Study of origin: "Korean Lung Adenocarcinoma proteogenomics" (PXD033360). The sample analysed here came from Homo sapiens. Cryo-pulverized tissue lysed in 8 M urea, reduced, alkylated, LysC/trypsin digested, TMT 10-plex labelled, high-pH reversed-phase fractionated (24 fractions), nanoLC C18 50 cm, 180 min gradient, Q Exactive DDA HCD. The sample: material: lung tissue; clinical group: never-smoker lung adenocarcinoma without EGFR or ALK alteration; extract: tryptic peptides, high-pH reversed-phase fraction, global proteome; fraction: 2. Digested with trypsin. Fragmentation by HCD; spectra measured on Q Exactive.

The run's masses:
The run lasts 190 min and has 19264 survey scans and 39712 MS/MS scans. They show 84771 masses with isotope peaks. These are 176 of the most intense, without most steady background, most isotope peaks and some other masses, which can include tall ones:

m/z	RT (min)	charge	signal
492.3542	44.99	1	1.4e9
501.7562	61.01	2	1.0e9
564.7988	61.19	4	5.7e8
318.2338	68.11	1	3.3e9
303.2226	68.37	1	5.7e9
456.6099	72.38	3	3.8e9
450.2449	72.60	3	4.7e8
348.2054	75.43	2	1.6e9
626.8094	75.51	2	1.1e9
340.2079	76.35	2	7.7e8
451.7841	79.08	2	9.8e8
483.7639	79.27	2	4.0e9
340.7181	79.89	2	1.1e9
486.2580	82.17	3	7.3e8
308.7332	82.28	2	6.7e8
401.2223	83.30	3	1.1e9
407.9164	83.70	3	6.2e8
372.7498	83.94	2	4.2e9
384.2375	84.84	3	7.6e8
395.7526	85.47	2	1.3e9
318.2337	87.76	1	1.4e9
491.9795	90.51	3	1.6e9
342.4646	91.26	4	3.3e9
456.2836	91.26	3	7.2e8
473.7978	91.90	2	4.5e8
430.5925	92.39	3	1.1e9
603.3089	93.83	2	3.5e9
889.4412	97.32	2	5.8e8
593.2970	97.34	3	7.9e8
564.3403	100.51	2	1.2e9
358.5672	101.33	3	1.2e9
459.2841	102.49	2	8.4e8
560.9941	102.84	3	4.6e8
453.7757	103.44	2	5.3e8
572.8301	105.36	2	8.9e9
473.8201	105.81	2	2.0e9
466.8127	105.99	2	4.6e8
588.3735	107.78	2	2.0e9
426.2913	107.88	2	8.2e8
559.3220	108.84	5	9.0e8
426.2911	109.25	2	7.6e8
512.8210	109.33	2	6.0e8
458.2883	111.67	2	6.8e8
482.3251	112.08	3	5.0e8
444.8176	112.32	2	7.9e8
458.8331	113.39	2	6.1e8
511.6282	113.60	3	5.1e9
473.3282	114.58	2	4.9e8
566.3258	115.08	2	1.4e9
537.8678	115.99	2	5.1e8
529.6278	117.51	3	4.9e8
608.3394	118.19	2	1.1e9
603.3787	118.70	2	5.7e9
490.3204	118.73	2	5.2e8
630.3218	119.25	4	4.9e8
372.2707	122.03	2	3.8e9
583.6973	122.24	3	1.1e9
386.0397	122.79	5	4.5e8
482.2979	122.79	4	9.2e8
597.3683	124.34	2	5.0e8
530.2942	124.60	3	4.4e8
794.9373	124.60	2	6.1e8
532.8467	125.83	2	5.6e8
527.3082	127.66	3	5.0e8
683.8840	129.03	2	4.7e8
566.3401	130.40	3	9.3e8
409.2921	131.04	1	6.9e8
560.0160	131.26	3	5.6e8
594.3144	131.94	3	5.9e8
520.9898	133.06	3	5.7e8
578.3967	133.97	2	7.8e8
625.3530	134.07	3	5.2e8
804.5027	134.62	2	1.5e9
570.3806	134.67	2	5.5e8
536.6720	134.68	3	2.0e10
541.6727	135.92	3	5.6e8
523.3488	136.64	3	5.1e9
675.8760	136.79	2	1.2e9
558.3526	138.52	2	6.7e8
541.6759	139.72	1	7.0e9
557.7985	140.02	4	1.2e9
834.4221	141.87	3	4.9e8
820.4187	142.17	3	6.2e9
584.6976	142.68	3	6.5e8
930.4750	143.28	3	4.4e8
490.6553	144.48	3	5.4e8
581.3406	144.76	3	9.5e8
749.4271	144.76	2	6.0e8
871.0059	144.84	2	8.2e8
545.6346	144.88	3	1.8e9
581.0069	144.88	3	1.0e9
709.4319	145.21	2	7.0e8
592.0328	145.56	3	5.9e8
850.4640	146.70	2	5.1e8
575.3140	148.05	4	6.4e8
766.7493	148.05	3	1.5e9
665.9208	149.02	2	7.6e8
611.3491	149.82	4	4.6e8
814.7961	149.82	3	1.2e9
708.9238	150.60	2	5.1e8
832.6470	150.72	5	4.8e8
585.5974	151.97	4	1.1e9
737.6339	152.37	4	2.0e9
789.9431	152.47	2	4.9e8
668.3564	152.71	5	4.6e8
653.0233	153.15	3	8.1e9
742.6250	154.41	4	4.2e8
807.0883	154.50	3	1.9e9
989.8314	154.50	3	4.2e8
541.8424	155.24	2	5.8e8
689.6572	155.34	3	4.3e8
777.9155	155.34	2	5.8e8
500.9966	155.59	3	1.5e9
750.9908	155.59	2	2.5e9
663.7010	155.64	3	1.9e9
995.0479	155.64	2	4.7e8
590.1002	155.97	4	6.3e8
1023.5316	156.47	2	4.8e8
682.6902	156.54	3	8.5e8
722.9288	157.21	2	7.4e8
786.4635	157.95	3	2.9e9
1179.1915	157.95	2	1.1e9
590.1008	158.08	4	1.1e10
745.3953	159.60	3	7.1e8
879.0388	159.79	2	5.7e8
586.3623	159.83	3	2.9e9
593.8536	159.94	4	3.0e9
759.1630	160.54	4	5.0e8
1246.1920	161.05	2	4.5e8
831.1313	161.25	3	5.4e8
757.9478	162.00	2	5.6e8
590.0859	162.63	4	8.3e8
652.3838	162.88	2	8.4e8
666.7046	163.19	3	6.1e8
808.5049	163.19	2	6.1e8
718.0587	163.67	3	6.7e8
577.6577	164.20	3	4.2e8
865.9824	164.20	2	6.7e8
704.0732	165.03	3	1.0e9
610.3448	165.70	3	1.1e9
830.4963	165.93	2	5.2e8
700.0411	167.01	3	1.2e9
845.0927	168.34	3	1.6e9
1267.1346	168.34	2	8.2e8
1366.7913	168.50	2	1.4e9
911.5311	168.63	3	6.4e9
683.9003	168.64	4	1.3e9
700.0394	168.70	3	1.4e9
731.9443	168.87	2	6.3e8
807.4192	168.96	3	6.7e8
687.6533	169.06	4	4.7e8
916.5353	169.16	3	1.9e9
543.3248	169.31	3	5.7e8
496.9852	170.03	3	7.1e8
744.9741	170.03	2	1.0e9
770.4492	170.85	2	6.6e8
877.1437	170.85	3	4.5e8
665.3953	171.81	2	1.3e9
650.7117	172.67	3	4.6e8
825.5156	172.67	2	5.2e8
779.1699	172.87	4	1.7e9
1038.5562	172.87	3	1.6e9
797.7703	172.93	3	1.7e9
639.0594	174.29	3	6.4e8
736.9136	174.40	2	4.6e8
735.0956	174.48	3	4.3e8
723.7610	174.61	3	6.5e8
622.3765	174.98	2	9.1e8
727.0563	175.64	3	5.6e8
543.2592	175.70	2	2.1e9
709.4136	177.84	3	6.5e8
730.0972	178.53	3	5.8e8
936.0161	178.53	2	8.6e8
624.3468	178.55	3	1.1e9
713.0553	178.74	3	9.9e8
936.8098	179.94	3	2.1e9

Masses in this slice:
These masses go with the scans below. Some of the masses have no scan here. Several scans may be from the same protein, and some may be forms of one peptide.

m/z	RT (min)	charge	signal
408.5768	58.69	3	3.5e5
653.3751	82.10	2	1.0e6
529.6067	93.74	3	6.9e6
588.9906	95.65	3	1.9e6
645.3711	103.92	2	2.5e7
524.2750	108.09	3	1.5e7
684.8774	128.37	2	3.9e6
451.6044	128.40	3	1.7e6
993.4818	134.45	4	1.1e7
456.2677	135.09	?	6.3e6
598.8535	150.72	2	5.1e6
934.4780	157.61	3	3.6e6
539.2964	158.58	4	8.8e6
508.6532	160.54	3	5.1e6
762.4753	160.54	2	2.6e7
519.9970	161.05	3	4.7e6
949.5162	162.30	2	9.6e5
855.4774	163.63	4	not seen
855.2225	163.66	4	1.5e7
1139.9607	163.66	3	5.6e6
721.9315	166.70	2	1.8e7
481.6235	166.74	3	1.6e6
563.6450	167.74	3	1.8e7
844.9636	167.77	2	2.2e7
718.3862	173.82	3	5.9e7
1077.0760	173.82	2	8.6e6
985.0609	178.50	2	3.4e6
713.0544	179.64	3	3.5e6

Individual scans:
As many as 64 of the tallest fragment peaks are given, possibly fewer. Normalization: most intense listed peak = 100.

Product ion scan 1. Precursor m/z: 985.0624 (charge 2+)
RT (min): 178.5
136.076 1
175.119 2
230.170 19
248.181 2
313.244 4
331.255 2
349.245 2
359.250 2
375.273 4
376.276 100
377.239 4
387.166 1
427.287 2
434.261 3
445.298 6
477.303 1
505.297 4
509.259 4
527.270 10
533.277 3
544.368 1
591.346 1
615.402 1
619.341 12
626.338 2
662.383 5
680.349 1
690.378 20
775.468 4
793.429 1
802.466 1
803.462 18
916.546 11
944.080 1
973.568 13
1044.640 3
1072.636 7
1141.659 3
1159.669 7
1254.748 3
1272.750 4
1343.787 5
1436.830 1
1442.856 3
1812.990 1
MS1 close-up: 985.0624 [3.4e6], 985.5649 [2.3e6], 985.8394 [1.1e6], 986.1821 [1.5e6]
Interpretation: (tmt)-FGANAILGVSLAVC(triox)K(tmt) [90%]
Interpreted peaks: 230.170 -> tag ion, 349.245 -> a1, 359.250 -> y1-17, 376.276 -> y1, 377.239 -> b1, 434.261 -> b2, 477.303 -> a3, 505.297 -> b3, 509.259 -> y2-18, 527.270 -> y2, 591.346 -> a4, 619.341 -> b4, 626.338 -> y3, 662.383 -> a5, 680.349 -> y4-17, 690.378 -> b5, 775.468 -> a6, 793.429 -> y5-17, 803.462 -> b6, 916.546 -> b7, 973.568 -> b8, 1044.640 -> a9, 1072.636 -> b9, 1141.659 -> b10-18, 1159.669 -> b10, 1254.748 -> b11-18, 1272.750 -> b11, 1343.787 -> b12, 1442.856 -> b13

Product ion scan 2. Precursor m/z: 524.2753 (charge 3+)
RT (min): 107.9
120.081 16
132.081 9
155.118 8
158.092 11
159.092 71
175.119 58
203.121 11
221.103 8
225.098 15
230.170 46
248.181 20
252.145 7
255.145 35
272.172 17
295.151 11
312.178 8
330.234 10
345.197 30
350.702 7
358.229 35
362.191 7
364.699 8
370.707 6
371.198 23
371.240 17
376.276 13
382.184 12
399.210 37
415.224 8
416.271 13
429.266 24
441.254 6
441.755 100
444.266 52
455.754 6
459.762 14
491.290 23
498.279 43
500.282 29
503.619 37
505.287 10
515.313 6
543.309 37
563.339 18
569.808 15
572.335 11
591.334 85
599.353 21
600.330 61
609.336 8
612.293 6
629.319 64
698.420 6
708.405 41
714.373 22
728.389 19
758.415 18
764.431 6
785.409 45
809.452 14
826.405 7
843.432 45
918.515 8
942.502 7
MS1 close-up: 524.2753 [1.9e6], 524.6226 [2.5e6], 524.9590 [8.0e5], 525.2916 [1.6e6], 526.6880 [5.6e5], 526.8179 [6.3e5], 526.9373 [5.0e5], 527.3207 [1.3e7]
Interpretation: (tmt)-QANGWGVMVSHR [99%]
Interpreted peaks: 158.092 -> y1-17, 159.092 -> imm W, 175.119 -> y1, 225.098 -> internal SH, 230.170 -> tag ion, 295.151 -> y2-17, 312.178 -> y2, 330.234 -> a1, 358.229 -> b1, 364.699 -> y6^2+, 382.184 -> y3-17, 399.210 -> y3, 429.266 -> b2, 498.279 -> y4, 515.313 -> a3, 543.309 -> b3, 572.335 -> a4, 600.330 -> b4, 612.293 -> y5-17, 629.319 -> y5, 728.389 -> y6, 785.409 -> y7, 826.405 -> b6-17, 843.432 -> b6, 942.502 -> b7

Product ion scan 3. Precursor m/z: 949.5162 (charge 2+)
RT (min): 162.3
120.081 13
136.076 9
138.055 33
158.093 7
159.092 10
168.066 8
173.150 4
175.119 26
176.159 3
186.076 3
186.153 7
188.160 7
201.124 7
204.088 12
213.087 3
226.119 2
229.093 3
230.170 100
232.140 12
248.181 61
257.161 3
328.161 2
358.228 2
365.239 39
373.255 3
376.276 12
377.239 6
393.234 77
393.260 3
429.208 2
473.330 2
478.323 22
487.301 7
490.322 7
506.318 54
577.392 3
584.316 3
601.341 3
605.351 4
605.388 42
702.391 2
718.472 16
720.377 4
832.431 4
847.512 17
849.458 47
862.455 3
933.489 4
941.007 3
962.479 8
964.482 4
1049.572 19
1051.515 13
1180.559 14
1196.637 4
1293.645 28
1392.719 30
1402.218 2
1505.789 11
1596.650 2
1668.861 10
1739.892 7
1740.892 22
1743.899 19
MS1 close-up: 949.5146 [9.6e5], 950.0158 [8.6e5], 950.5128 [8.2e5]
Interpretation: (tmt)-YIVLESDFTNNVVR [99%]
Interpreted peaks: 120.081 -> imm F, 136.076 -> imm Y, 158.093 -> y1-17, 175.119 -> y1, 229.093 -> internal NN, 230.170 -> tag ion, 257.161 -> y2-17, 328.161 -> internal NNV, 365.239 -> a1, 373.255 -> y3, 393.234 -> b1, 429.208 -> internal TNNV, 478.323 -> a2, 487.301 -> y4, 506.318 -> b2, 577.392 -> a3, 584.316 -> y5-17, 601.341 -> y5, 605.388 -> b3, 702.391 -> y6, 718.472 -> b4, 832.431 -> y7-17, 847.512 -> b5, 849.458 -> y7, 941.007 -> precursor-17^2+, 964.482 -> y8, 1049.572 -> b7, 1051.515 -> y9, 1180.559 -> y10, 1196.637 -> b8, 1293.645 -> y11, 1392.719 -> y12, 1505.789 -> y13

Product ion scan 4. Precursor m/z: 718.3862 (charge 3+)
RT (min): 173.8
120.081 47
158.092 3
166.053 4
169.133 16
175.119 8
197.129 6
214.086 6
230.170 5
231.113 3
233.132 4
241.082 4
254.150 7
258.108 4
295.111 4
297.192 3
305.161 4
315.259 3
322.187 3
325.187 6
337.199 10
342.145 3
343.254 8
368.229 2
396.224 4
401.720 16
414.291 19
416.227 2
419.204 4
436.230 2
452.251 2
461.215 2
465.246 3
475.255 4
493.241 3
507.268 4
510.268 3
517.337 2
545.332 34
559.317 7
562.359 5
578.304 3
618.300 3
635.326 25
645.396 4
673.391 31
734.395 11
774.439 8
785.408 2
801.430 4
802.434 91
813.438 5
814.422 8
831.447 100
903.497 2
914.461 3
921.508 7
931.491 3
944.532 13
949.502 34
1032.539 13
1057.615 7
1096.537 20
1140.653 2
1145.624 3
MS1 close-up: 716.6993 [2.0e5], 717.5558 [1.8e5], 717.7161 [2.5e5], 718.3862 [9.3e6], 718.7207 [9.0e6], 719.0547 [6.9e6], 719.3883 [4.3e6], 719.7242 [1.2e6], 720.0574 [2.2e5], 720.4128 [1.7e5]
Interpretation: (tmt)-LAMQEFM(ox)ILPVGAANFR [99%]
Interpreted peaks: 120.081 -> imm F, 158.092 -> y1-17, 169.133 -> internal PV-28, 175.119 -> y1, 197.129 -> internal PV, 230.170 -> tag ion, 254.150 -> internal PVG, 258.108 -> internal QE, 295.111 -> internal FM(ox), 305.161 -> y2-17, 315.259 -> a1, 322.187 -> y2, 325.187 -> internal PVGA, 343.254 -> b1, 396.224 -> internal PVGAA, 414.291 -> b2, 416.227 -> y8^2+, 419.204 -> y3-17, 436.230 -> y3, 507.268 -> y4, 510.268 -> internal PVGAAN, 517.337 -> a3, 545.332 -> b3, 578.304 -> y5, 618.300 -> y6-17, 635.326 -> y6, 645.396 -> a4, 673.391 -> b4, 734.395 -> y7, 774.439 -> a5, 785.408 -> b5-17, 802.434 -> b5, 814.422 -> y8-17, 831.447 -> y8, 921.508 -> a6, 931.491 -> b6-18, 944.532 -> y9, 949.502 -> b6, 1032.539 -> b7-64, 1057.615 -> y10, 1096.537 -> b7, 1140.653 -> y11-64, 1145.624 -> b8-64

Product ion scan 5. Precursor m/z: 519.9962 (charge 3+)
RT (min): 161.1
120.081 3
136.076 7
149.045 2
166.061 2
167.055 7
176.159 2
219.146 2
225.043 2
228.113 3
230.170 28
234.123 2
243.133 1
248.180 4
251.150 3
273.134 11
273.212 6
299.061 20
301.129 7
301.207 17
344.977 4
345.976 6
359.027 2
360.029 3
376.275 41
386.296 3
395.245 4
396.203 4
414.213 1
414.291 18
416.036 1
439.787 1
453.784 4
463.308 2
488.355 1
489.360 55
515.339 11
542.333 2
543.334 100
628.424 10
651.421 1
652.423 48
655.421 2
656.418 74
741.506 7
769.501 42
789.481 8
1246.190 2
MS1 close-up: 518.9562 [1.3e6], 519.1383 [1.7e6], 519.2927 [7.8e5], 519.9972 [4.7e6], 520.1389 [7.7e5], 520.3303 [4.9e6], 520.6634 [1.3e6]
Interpretation: (tmt)-ALELLHYLK(tmt) [99%]
Interpreted peaks: 136.076 -> imm Y, 230.170 -> tag ion, 243.133 -> internal LE, 251.150 -> internal LH, 273.134 -> internal HY-28, 273.212 -> a1, 301.129 -> internal HY, 301.207 -> b1, 376.275 -> y1, 386.296 -> a2, 395.245 -> y4^2+, 414.213 -> internal LHY, 414.291 -> b2, 453.784 -> b6^2+, 489.360 -> y2, 515.339 -> a3, 543.334 -> b3, 628.424 -> a4, 652.423 -> y3, 656.418 -> b4, 741.506 -> a5, 769.501 -> b5, 789.481 -> y4

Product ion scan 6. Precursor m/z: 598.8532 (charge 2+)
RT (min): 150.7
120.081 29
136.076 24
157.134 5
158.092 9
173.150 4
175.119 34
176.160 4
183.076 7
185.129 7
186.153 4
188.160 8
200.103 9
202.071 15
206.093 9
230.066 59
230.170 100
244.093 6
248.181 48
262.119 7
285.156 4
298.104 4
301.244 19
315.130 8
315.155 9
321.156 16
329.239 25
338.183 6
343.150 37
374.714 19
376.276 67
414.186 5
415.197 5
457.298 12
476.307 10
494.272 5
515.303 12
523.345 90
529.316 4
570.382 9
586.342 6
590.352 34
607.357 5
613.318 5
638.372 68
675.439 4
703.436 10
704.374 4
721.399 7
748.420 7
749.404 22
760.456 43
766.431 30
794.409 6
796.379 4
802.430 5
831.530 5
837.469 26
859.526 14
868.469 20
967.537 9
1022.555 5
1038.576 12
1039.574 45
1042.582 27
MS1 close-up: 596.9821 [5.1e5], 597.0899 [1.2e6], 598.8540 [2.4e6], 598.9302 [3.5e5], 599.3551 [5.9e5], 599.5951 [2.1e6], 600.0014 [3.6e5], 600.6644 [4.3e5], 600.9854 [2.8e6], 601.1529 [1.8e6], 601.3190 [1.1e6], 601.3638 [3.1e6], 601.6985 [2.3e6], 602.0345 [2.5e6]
Interpretation: (tmt)-VFNLGVYR [99%]
Interpreted peaks: 120.081 -> imm F, 136.076 -> imm Y, 158.092 -> y1-17, 175.119 -> y1, 230.170 -> tag ion, 285.156 -> internal NLG, 301.244 -> a1, 321.156 -> y2-17, 329.239 -> b1, 338.183 -> y2, 476.307 -> b2, 494.272 -> y4, 590.352 -> b3, 607.357 -> y5, 675.439 -> a4, 703.436 -> b4, 704.374 -> y6-17, 721.399 -> y6, 760.456 -> b5, 831.530 -> a6, 859.526 -> b6, 868.469 -> y7

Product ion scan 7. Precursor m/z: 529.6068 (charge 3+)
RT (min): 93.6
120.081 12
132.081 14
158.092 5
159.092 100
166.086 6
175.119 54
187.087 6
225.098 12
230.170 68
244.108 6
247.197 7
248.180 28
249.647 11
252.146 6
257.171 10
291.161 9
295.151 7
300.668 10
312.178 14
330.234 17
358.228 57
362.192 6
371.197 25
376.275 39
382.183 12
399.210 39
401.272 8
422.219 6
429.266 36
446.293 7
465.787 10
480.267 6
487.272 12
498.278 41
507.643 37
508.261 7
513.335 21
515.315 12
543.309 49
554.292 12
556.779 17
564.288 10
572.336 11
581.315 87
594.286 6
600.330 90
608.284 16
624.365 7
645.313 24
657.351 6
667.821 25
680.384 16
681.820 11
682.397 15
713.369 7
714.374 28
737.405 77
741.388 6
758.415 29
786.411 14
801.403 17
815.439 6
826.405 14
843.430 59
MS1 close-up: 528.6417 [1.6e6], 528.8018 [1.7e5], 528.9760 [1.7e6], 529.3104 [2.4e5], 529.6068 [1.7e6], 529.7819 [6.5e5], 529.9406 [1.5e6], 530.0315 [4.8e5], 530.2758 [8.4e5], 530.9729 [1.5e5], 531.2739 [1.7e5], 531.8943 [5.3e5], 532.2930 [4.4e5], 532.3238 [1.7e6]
Relative to scan 2, the neutral mass is about 15.99 Da heavier. Recurring here: that scan's b2, b3, b4, b6, y1, y2, y3 and y4. Moved by the same mass: that scan's y5 to 645.313, y7 to 801.403.
Interpretation: (tmt)-QANGWGVM(ox)VSHR [99%]
Interpreted peaks: 158.092 -> y1-17, 159.092 -> imm W, 175.119 -> y1, 225.098 -> internal SH, 230.170 -> tag ion, 244.108 -> internal GW, 295.151 -> y2-17, 312.178 -> y2, 330.234 -> a1, 358.228 -> b1, 382.183 -> y3-17, 399.210 -> y3, 401.272 -> a2, 429.266 -> b2, 480.267 -> y4-18, 498.278 -> y4, 515.315 -> a3, 543.309 -> b3, 572.336 -> a4, 581.315 -> y5-64, 600.330 -> b4, 645.313 -> y5, 680.384 -> y6-64, 737.405 -> y7-64, 758.415 -> a5, 786.411 -> b5, 801.403 -> y7, 815.439 -> a6, 826.405 -> b6-17, 843.430 -> b6

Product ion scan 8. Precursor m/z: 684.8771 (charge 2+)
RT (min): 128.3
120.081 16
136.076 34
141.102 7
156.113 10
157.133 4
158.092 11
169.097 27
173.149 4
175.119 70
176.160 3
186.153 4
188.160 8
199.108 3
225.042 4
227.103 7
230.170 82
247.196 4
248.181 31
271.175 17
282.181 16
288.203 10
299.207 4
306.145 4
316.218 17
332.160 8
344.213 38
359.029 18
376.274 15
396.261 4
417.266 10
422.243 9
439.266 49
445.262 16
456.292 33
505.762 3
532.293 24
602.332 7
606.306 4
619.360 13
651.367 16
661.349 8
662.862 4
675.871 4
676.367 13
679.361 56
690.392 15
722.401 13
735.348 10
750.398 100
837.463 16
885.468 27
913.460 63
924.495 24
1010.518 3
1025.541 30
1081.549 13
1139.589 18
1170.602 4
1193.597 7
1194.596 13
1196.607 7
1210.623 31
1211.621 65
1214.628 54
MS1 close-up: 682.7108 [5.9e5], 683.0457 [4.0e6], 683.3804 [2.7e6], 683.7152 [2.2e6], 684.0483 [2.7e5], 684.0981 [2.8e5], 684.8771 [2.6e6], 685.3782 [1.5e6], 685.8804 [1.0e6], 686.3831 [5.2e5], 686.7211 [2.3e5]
Interpretation: (tmt)-NTSFAYPAIR [99%]
Interpreted peaks: 120.081 -> imm F, 136.076 -> imm Y, 141.102 -> internal PA-28, 158.092 -> y1-17, 169.097 -> internal PA, 175.119 -> y1, 230.170 -> tag ion, 271.175 -> y2-17, 282.181 -> internal PAI, 288.203 -> y2, 306.145 -> internal SFA, 316.218 -> a1, 332.160 -> internal AYP, 344.213 -> b1, 417.266 -> a2, 439.266 -> y4-17, 445.262 -> b2, 456.292 -> y4, 532.293 -> b3, 602.332 -> y5-17, 619.360 -> y5, 651.367 -> a4, 661.349 -> b4-18, 675.871 -> precursor-18^2+, 676.367 -> precursor-17^2+, 679.361 -> b4, 690.392 -> y6, 722.401 -> a5, 750.398 -> b5, 837.463 -> y7, 885.468 -> a6, 913.460 -> b6, 924.495 -> y8, 1010.518 -> b7, 1025.541 -> y9, 1081.549 -> b8

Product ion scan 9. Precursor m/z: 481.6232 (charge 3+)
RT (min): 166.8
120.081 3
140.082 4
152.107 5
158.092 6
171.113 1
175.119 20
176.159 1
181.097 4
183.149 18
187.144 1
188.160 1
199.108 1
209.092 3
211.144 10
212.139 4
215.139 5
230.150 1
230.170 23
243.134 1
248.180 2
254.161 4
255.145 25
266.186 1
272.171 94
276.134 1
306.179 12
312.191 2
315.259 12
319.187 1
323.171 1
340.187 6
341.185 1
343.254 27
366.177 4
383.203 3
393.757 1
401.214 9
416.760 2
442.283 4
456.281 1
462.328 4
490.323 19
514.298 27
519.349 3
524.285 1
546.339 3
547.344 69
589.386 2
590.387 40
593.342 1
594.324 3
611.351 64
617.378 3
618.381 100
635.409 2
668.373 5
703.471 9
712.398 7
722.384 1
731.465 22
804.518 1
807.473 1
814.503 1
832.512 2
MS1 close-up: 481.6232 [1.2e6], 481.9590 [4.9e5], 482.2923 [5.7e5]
Interpretation: (tmt)-LFGALTPLEPR [99%]
Interpreted peaks: 120.081 -> imm F, 158.092 -> y1-17, 171.113 -> internal TP-28, 175.119 -> y1, 181.097 -> internal TP-18, 183.149 -> internal PL-28, 187.144 -> internal LT-28, 199.108 -> internal TP, 211.144 -> internal PL, 215.139 -> internal LT, 230.170 -> tag ion, 243.134 -> internal LE, 254.161 -> y2-18, 255.145 -> y2-17, 272.171 -> y2, 276.134 -> internal FGA, 306.179 -> y5^2+, 312.191 -> internal LTP, 315.259 -> a1, 340.187 -> internal PLE, 343.254 -> b1, 383.203 -> y3-18, 401.214 -> y3, 462.328 -> a2, 490.323 -> b2, 514.298 -> y4, 519.349 -> a3, 547.344 -> b3, 590.387 -> a4, 593.342 -> y5-18, 594.324 -> y5-17, 611.351 -> y5, 618.381 -> b4, 703.471 -> a5, 712.398 -> y6, 731.465 -> b5, 804.518 -> a6, 807.473 -> y7-18, 814.503 -> b6-18, 832.512 -> b6

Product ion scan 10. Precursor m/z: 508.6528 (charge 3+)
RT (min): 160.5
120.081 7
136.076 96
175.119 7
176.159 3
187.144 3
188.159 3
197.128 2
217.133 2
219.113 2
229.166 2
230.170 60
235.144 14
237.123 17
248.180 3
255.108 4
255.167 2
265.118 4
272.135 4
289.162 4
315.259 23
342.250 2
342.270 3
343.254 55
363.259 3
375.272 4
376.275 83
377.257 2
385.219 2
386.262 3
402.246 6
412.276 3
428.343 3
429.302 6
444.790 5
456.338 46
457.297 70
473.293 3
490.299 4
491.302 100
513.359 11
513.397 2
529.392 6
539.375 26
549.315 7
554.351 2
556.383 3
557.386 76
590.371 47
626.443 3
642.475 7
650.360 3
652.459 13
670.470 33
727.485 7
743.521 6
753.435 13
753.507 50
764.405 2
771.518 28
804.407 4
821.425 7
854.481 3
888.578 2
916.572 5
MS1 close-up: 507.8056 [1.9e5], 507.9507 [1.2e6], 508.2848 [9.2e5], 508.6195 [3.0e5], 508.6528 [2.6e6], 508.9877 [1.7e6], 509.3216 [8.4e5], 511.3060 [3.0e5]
Interpretation: (tmt)-ILTLTYVDK(tmt) [99%]
Interpreted peaks: 136.076 -> imm Y, 230.170 -> tag ion, 237.123 -> internal TY-28, 265.118 -> internal TY, 315.259 -> a1, 343.254 -> b1, 376.275 -> y1, 428.343 -> a2, 456.338 -> b2, 473.293 -> y2-18, 491.302 -> y2, 529.392 -> a3, 539.375 -> b3-18, 557.386 -> b3, 590.371 -> y3, 642.475 -> a4, 652.459 -> b4-18, 670.470 -> b4, 743.521 -> a5, 753.435 -> y4, 753.507 -> b5-18, 771.518 -> b5, 854.481 -> y5, 916.572 -> b6-18
Looks chimeric with: (tmt)-LNPFGNTFLNR (3+), giving 175.119 -> y1, 289.162 -> y2, 402.246 -> y3, 457.297 -> b2, 549.315 -> y4, 554.351 -> b3, 650.360 -> y5, 764.405 -> y6, 821.425 -> y7

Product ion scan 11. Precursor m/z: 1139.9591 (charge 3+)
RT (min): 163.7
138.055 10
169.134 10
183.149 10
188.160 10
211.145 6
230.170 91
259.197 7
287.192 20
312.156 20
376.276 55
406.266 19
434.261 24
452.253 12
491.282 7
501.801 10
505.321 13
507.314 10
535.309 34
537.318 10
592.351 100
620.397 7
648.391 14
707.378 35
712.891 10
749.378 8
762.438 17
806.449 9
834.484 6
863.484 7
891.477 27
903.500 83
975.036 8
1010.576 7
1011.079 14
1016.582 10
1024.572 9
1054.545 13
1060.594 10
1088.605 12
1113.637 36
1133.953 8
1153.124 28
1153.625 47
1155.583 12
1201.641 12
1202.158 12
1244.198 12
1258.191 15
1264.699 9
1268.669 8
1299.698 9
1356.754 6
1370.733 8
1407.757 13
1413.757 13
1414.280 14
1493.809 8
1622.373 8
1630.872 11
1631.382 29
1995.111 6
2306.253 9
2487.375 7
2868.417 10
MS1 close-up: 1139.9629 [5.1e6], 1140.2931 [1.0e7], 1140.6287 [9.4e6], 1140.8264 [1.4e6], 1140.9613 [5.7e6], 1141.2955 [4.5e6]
Interpretation: (tmt)-GFTINEYTIRPLGVTGVAGEPLPVDSEK(tmt) [99%]
Interpreted peaks: 183.149 -> internal PL-28, 211.145 -> internal PL, 230.170 -> tag ion, 259.197 -> a1, 287.192 -> b1, 312.156 -> internal PVD, 376.276 -> y1, 406.266 -> a2, 434.261 -> b2, 452.253 -> y6^2+, 505.321 -> y2, 507.314 -> a3, 535.309 -> b3, 592.351 -> y3, 620.397 -> a4, 648.391 -> b4, 707.378 -> y4, 712.891 -> b10^2+, 762.438 -> b5, 806.449 -> y5, 863.484 -> a6, 891.477 -> b6, 903.500 -> y6, 975.036 -> b16^2+, 1016.582 -> y7, 1024.572 -> b17^2+, 1054.545 -> b7, 1088.605 -> b19^2+, 1113.637 -> y8, 1133.953 -> precursor-18^3+, 1153.124 -> b20^2+, 1153.625 -> b20^2+ M+1, 1155.583 -> b8, 1201.641 -> b21^2+, 1258.191 -> b22^2+, 1268.669 -> b9, 1299.698 -> y10, 1370.733 -> y11, 1407.757 -> b10-17, 1413.757 -> b25^2+

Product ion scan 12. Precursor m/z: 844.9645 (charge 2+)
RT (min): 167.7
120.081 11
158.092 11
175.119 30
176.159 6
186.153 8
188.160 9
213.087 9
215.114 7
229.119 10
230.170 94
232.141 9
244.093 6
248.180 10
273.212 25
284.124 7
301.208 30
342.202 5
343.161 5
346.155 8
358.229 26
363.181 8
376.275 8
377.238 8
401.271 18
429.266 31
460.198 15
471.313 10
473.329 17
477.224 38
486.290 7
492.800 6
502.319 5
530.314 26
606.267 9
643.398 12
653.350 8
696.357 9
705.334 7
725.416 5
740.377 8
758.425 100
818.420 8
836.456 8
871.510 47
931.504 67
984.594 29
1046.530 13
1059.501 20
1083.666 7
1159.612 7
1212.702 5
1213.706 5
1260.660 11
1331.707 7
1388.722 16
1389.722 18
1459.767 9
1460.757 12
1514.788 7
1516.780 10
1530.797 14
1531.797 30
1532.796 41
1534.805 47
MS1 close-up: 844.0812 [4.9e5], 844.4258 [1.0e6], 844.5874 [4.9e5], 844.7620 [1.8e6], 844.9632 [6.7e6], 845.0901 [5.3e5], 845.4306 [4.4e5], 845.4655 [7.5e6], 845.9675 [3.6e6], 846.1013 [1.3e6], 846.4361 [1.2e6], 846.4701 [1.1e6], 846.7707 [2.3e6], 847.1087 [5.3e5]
Interpretation: (tmt)-AGATLDLLVENMGR [99%]
Interpreted peaks: 158.092 -> y1-17, 175.119 -> y1, 215.114 -> y2-17, 229.119 -> internal LD, 230.170 -> tag ion, 232.141 -> y2, 244.093 -> internal EN, 273.212 -> a1, 301.208 -> b1, 342.202 -> internal LDL, 343.161 -> internal VEN, 346.155 -> y3-17, 358.229 -> b2, 363.181 -> y3, 401.271 -> a3, 429.266 -> b3, 460.198 -> y4-17, 477.224 -> y4, 502.319 -> a4, 530.314 -> b4, 606.267 -> y5, 643.398 -> b5, 705.334 -> y6, 758.425 -> b6, 818.420 -> y7, 836.456 -> precursor-17^2+, 871.510 -> b7, 931.504 -> y8, 984.594 -> b8, 1046.530 -> y9, 1083.666 -> b9, 1159.612 -> y10, 1212.702 -> b10, 1213.706 -> b10 M+1, 1260.660 -> y11, 1331.707 -> y12, 1388.722 -> y13, 1389.722 -> y13 M+1

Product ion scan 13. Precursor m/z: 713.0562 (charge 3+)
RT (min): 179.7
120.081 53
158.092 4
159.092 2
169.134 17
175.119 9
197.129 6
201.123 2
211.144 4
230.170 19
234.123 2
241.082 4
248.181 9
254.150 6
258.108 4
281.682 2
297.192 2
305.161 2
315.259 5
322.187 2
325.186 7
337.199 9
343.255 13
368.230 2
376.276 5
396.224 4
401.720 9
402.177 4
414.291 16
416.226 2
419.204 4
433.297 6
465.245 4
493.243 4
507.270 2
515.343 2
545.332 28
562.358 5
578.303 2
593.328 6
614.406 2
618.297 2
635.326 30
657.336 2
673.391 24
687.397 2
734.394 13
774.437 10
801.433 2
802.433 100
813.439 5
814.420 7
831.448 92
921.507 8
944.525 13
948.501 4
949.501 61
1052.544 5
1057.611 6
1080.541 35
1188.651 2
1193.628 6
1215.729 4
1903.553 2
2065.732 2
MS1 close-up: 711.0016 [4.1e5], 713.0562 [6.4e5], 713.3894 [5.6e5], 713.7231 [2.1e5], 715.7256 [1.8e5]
Relative to scan 4, this peptide measures about 15.99 Da lighter. Recurring here: scan 4's y4, y5, y6, y7, y8, y8^2+, y9 and y10. Shifted by that mass: that scan's b7 to 1080.541.
Interpretation: (tmt)-LAMQEFMILPVGAANFR [99%]
Interpreted peaks: 120.081 -> imm F, 158.092 -> y1-17, 169.134 -> internal PV-28, 175.119 -> y1, 197.129 -> internal PV, 211.144 -> internal LP, 230.170 -> tag ion, 254.150 -> internal PVG, 258.108 -> internal QE, 305.161 -> y2-17, 315.259 -> a1, 322.187 -> y2, 325.186 -> internal PVGA, 343.255 -> b1, 396.224 -> internal PVGAA, 414.291 -> b2, 416.226 -> y8^2+, 419.204 -> y3-17, 507.270 -> y4, 545.332 -> b3, 578.303 -> y5, 618.297 -> y6-17, 635.326 -> y6, 673.391 -> b4, 734.394 -> y7, 774.437 -> a5, 802.433 -> b5, 814.420 -> y8-17, 831.448 -> y8, 921.507 -> a6, 944.525 -> y9, 949.501 -> b6, 1052.544 -> a7, 1057.611 -> y10, 1080.541 -> b7, 1188.651 -> y11, 1193.628 -> b8

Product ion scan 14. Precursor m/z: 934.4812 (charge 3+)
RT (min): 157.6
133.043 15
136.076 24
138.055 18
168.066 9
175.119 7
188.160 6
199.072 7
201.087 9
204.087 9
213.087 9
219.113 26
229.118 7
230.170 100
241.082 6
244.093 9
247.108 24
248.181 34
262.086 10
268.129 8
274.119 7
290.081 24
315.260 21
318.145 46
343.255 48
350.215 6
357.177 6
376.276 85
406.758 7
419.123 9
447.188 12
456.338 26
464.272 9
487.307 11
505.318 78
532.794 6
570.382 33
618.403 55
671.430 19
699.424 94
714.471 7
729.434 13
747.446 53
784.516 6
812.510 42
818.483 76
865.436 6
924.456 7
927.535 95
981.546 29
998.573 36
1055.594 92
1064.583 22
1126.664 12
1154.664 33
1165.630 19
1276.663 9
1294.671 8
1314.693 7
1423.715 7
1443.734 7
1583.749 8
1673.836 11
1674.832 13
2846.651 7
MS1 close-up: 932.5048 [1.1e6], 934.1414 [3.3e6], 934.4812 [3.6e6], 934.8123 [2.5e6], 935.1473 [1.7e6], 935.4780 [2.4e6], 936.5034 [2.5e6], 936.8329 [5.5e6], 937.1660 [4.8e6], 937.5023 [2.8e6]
Interpretation: (tmt)-ILNEIDAGVC(cam)EEM(ox)TYAEIEK(tmt) [90%]
Interpreted peaks: 133.043 -> imm C(cam), 136.076 -> imm Y, 201.087 -> internal AE, 229.118 -> internal ID, 230.170 -> tag ion, 244.093 -> internal NE, 262.086 -> internal C(cam)E-28, 290.081 -> internal C(cam)E, 315.260 -> a1, 343.255 -> b1, 357.177 -> internal LNE, 376.276 -> y1, 419.123 -> internal C(cam)EE, 456.338 -> b2, 487.307 -> y2-18, 505.318 -> y2, 532.794 -> y7-18^2+, 570.382 -> b3, 618.403 -> y3, 671.430 -> a4, 699.424 -> b4, 729.434 -> y4-18, 747.446 -> y4, 784.516 -> a5, 812.510 -> b5, 818.483 -> y5, 927.535 -> b6, 981.546 -> y6, 998.573 -> b7, 1055.594 -> b8, 1064.583 -> y7-18, 1126.664 -> a9, 1154.664 -> b9, 1165.630 -> y8-64, 1294.671 -> y9-64, 1314.693 -> b10, 1423.715 -> y10-64, 1443.734 -> b11, 1583.749 -> y11-64

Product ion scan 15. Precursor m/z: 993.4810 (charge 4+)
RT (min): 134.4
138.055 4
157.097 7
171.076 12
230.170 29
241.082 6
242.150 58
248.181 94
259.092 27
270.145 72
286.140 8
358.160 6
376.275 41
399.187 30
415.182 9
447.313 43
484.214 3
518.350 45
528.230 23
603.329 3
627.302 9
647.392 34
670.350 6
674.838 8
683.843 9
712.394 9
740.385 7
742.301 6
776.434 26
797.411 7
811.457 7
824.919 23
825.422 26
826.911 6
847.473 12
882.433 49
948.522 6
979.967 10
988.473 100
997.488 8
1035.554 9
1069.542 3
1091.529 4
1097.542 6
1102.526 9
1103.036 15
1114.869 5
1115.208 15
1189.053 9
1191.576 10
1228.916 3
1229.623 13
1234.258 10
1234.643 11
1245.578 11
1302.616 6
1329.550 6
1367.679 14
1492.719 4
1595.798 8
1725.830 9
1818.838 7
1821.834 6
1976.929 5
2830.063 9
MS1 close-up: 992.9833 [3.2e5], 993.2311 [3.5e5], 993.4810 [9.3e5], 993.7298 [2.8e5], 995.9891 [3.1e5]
Interpretation: no peptide assigned

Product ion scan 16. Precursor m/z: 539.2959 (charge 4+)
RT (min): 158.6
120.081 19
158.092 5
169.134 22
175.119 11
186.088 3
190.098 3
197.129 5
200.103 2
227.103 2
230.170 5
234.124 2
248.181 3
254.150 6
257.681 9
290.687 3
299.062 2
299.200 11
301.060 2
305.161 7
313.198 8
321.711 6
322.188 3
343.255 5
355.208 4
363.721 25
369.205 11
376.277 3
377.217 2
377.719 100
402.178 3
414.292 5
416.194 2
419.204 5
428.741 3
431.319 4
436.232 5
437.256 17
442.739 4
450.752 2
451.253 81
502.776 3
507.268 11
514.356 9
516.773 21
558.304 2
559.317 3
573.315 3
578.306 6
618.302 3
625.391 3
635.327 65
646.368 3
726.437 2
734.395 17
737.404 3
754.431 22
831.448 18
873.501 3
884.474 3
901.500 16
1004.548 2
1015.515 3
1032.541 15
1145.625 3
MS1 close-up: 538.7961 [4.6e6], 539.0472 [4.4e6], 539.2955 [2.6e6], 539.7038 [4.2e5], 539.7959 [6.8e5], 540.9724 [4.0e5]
Interpretation: (tmt)-LAM(ox)QEFMILPVGAANFR as its M+1 isotope [50%] / (tmt)-LAMQEFM(ox)ILPVGAANFR as its M+1 isotope [35%]
Interpreted peaks (best match): 120.081 -> imm F, 158.092 -> y1-17, 175.119 -> y1, 200.103 -> internal GAA, 230.170 -> tag ion, 254.150 -> internal PVG, 305.161 -> y2-17, 322.188 -> y2, 343.255 -> b1, 414.292 -> b2, 419.204 -> y3-17, 436.232 -> y3, 507.268 -> y4, 578.306 -> y5, 618.302 -> y6-17, 625.391 -> b4-64, 635.327 -> y6, 734.395 -> y7, 754.431 -> b5-64, 831.448 -> y8, 901.500 -> b6-64, 1032.541 -> b7-64, 1145.625 -> b8-64

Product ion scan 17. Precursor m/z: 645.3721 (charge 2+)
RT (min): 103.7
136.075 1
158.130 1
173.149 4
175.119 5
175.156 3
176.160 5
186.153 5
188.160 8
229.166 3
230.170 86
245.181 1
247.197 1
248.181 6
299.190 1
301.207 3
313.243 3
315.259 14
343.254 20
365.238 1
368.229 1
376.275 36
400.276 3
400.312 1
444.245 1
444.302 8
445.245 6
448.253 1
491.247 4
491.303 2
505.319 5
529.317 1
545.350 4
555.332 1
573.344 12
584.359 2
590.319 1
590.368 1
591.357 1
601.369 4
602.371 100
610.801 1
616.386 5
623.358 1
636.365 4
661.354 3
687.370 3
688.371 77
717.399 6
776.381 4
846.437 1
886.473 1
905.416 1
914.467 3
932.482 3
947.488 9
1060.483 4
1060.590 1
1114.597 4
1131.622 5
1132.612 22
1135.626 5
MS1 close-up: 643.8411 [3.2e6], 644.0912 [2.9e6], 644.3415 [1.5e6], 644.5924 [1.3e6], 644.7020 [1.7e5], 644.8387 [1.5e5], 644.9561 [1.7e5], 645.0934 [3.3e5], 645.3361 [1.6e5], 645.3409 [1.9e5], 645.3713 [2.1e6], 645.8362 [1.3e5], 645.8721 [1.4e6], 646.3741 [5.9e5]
Interpretation: (tmt)-LTEDPEK(tmt) [99%]
Interpreted peaks: 230.170 -> tag ion, 315.259 -> a1, 343.254 -> b1, 376.275 -> y1, 444.302 -> b2, 505.319 -> y2, 545.350 -> a3, 555.332 -> b3-18, 573.344 -> b3, 584.359 -> y3-18, 602.371 -> y3, 636.365 -> precursor-18^2+, 688.371 -> b4, 717.399 -> y4, 846.437 -> y5, 886.473 -> a6, 914.467 -> b6, 947.488 -> y6

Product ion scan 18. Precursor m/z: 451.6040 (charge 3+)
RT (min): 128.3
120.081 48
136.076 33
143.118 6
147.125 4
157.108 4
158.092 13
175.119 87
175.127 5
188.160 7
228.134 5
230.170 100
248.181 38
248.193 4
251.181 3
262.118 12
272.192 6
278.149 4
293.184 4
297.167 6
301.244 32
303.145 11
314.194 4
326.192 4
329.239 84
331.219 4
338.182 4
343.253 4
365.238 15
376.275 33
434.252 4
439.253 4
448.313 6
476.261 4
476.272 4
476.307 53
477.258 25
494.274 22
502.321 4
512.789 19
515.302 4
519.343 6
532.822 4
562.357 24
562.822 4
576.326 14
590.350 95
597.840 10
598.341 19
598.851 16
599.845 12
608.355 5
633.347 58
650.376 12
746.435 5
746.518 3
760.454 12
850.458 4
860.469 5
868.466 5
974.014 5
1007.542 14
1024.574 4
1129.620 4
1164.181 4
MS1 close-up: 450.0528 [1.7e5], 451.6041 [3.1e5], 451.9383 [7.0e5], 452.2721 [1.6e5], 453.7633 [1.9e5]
Compared with scan 6, the neutral mass is about 156.10 Da heavier. The peaks in common include that scan's b1, b2, b3, b5 and y1. Moved by the same mass: that scan's y4 to 650.376 (y5 here), y7 to 1024.574 (y8 here).
Interpretation: (tmt)-VFNLGVYRR [99%]
Interpreted peaks: 120.081 -> imm F, 136.076 -> imm Y, 157.108 -> y1-18, 158.092 -> y1-17, 175.119 -> y1, 228.134 -> internal NL, 230.170 -> tag ion, 262.118 -> internal FN, 301.244 -> a1, 314.194 -> y2-17, 329.239 -> b1, 331.219 -> y2, 439.253 -> y7^2+, 448.313 -> a2, 476.261 -> internal GVYR, 476.272 -> y3-18, 476.307 -> b2, 477.258 -> y3-17, 512.789 -> y8^2+, 562.357 -> a3, 576.326 -> y4-17, 590.350 -> b3, 633.347 -> y5-17, 650.376 -> y5, 746.435 -> y6-17, 760.454 -> b5, 860.469 -> y7-17, 1007.542 -> y8-17, 1024.574 -> y8

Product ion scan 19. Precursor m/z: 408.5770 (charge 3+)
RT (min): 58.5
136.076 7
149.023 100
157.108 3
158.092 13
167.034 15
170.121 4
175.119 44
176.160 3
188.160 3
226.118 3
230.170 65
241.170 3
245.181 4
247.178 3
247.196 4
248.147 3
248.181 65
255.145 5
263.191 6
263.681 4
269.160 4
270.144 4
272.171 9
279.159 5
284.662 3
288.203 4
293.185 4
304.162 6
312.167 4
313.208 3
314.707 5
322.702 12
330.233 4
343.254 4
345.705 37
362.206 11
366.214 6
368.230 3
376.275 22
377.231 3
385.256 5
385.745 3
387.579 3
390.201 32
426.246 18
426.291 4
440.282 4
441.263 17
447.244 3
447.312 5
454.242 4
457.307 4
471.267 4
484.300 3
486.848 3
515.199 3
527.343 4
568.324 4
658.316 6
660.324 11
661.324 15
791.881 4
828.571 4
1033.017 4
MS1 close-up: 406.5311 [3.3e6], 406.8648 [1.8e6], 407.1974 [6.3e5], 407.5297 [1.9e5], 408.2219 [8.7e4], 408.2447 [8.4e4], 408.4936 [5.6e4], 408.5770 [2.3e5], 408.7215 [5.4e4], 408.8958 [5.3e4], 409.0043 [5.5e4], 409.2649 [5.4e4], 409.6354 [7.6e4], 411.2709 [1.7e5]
Interpretation: (tmt)-RAQAPQAPR [99%]
Interpreted peaks: 157.108 -> y1-18, 158.092 -> y1-17, 175.119 -> y1, 230.170 -> tag ion, 255.145 -> y2-17, 272.171 -> y2, 284.662 -> y5^2+, 293.185 -> b3^2+, 368.230 -> b5-18^2+, 377.231 -> b5^2+, 440.282 -> b2-17, 441.263 -> b6^2+, 454.242 -> y4-17, 457.307 -> b2, 471.267 -> y4, 568.324 -> y5

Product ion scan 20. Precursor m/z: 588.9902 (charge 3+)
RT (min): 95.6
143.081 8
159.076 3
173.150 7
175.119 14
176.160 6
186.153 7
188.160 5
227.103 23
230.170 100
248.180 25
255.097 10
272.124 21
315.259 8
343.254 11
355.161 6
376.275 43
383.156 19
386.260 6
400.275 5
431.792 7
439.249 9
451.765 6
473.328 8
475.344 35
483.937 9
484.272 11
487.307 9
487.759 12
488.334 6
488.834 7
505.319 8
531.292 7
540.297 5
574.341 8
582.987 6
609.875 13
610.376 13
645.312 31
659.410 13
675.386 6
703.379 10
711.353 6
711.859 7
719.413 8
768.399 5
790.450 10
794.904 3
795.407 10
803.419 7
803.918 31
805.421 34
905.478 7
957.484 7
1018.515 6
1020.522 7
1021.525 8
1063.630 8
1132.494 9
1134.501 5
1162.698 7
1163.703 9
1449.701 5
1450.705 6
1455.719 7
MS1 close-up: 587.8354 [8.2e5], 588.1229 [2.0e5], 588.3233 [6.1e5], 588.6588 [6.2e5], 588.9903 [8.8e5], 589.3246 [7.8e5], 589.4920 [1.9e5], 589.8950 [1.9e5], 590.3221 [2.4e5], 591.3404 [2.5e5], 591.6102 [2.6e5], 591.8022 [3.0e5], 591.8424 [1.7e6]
Interpretation: (tmt)-LGSSERDAEDVK(tmt) as its M+1 isotope [99%]
Interpreted peaks: 230.170 -> tag ion, 315.259 -> a1, 343.254 -> b1, 376.275 -> y1, 400.275 -> b2, 475.344 -> y2, 487.307 -> b3, 487.759 -> b7^2+, 531.292 -> y7^2+, 574.341 -> b4, 645.312 -> b10^2+, 675.386 -> a5, 703.379 -> b5, 711.353 -> y11^2+, 711.859 -> y11^2+ M+1, 719.413 -> y4, 790.450 -> y5, 905.478 -> y6, 957.484 -> b7-17

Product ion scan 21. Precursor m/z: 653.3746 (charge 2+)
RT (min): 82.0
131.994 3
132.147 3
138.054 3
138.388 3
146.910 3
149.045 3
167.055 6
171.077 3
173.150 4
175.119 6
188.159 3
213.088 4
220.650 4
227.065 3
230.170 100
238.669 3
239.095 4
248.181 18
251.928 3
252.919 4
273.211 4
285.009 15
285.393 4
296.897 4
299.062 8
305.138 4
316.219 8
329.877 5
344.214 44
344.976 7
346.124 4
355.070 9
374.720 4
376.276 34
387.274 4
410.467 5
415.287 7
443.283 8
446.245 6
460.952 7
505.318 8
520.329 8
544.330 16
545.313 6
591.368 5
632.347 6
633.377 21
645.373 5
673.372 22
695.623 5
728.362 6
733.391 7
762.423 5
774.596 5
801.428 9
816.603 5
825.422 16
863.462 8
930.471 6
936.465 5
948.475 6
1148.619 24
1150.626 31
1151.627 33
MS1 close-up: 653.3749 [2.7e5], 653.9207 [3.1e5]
Interpretation: (tmt)-NVTEQEK(tmt) [99%]
Interpreted peaks: 230.170 -> tag ion, 316.219 -> a1, 344.214 -> b1, 376.276 -> y1, 415.287 -> a2, 443.283 -> b2, 505.318 -> y2, 544.330 -> b3, 633.377 -> y3, 645.373 -> a4, 673.372 -> b4, 762.423 -> y4, 801.428 -> b5, 863.462 -> y5, 930.471 -> b6

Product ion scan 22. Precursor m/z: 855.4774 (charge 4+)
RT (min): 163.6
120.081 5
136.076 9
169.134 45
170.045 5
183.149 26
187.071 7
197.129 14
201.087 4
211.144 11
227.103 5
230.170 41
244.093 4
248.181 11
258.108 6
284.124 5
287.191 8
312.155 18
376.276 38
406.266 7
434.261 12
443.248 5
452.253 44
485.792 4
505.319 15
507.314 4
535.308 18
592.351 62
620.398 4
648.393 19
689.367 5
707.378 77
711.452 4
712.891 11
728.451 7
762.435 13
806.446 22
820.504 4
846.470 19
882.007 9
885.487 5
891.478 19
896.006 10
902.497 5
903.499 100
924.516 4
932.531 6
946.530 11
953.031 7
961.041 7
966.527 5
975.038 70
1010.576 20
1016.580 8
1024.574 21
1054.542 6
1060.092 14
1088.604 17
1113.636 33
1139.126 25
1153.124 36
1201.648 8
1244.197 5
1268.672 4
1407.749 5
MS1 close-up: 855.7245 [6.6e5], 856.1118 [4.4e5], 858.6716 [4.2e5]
Interpretation: (tmt)-GFTINEYTIRPLGVTGVAGEPLPVDSEK(tmt) as its M+1 isotope [90%]
Interpreted peaks: 120.081 -> imm F, 136.076 -> imm Y, 169.134 -> internal PV-28, 183.149 -> internal PL-28, 187.071 -> internal GE, 197.129 -> internal PV, 211.144 -> internal PL, 227.103 -> internal EP, 230.170 -> tag ion, 244.093 -> internal NE, 258.108 -> internal AGE, 284.124 -> internal GEP, 287.191 -> b1, 312.155 -> internal PVD, 376.276 -> y1, 406.266 -> a2, 434.261 -> b2, 443.248 -> y6-18^2+, 452.253 -> y6^2+, 505.319 -> y2, 507.314 -> a3, 535.308 -> b3, 592.351 -> y3, 620.398 -> a4, 648.393 -> b4, 689.367 -> y4-18, 707.378 -> y4, 712.891 -> b10^2+, 762.435 -> b5, 806.446 -> y5, 846.470 -> b13^2+, 885.487 -> y6-18, 891.478 -> b6, 896.006 -> b14^2+, 903.499 -> y6, 946.530 -> b15^2+, 966.527 -> b16-17^2+, 975.038 -> b16^2+, 1016.580 -> y7, 1024.574 -> b17^2+, 1054.542 -> b7, 1060.092 -> b18^2+, 1088.604 -> b19^2+, 1113.636 -> y8, 1153.124 -> b20^2+, 1201.648 -> b21^2+, 1268.672 -> b9, 1407.749 -> b10-17

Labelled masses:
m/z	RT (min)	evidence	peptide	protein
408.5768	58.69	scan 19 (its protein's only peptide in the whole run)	(tmt)-RAQAPQAPR	KMT2B (rests on one peptide)
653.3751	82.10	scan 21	(tmt)-NVTEQEK(tmt)	ENO1
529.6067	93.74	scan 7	(tmt)-QANGWGVM(ox)VSHR	ENO1
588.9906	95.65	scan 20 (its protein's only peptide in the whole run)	(tmt)-LGSSERDAEDVK(tmt) as its M+1 isotope	PKN1 (rests on one peptide)
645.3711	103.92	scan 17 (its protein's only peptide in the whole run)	(tmt)-LTEDPEK(tmt)	NAPRT (rests on one peptide)
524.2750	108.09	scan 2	(tmt)-QANGWGVMVSHR	ENO1
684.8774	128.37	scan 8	(tmt)-NTSFAYPAIR	DAP3
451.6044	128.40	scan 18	(tmt)-VFNLGVYRR	PFKFB2
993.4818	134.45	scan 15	unassigned	-
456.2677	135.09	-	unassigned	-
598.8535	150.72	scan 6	(tmt)-VFNLGVYR	PFKFB2
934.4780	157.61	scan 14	(tmt)-ILNEIDAGVC(cam)EEM(ox)TYAEIEK(tmt)	PFKFB2
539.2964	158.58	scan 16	(tmt)-LAM(ox)QEFMILPVGAANFR as its M+1 isotope (site uncertain)	ENO1
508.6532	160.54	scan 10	(tmt)-ILTLTYVDK(tmt)	SRPRA
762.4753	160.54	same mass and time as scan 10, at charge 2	(tmt)-ILTLTYVDK(tmt)	SRPRA
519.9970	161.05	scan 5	(tmt)-ALELLHYLK(tmt)	DAP3
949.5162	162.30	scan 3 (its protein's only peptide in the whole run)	(tmt)-YIVLESDFTNNVVR	LOXL1 (rests on one peptide)
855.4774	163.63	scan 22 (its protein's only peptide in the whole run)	(tmt)-GFTINEYTIRPLGVTGVAGEPLPVDSEK(tmt) as its M+1 isotope	POLB (rests on one peptide)
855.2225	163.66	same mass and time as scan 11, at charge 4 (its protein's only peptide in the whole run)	(tmt)-GFTINEYTIRPLGVTGVAGEPLPVDSEK(tmt)	POLB (rests on one peptide)
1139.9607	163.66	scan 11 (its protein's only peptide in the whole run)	(tmt)-GFTINEYTIRPLGVTGVAGEPLPVDSEK(tmt)	POLB (rests on one peptide)
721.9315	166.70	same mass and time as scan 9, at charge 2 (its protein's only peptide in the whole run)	(tmt)-LFGALTPLEPR	AP3D1 (rests on one peptide)
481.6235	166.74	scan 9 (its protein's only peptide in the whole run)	(tmt)-LFGALTPLEPR	AP3D1 (rests on one peptide)
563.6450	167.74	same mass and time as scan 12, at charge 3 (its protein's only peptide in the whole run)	(tmt)-AGATLDLLVENMGR	GLB1 (rests on one peptide)
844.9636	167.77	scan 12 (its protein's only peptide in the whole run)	(tmt)-AGATLDLLVENMGR	GLB1 (rests on one peptide)
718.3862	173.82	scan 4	(tmt)-LAMQEFM(ox)ILPVGAANFR	ENO1
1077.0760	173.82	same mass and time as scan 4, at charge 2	(tmt)-LAMQEFM(ox)ILPVGAANFR	ENO1
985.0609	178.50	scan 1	(tmt)-FGANAILGVSLAVC(triox)K(tmt)	ENO1 (or a close relative)
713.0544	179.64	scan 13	(tmt)-LAMQEFMILPVGAANFR	ENO1

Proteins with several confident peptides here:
- Scans 1, 2, 4, 7, 13, 16 and 21: 4 peptides of Alpha-enolase (ENO1, P06733). These scans cover residues 83-89, 106-120, 163-179 and 361-372 of its 434 residues. 1 of the peptides could also come from a close relative.
- Scans 5 and 8: 2 peptides of Small ribosomal subunit protein mS29 (DAP3, P51398). These scans cover residues 105-123 of its 398 residues.
- Scans 6, 14 and 18: 3 peptides of 6-phosphofructo-2-kinase/fructose-2,6-bisphosphatase 2 (PFKFB2, O60825). These scans cover residues 71-79 and 323-342 of its 505 residues.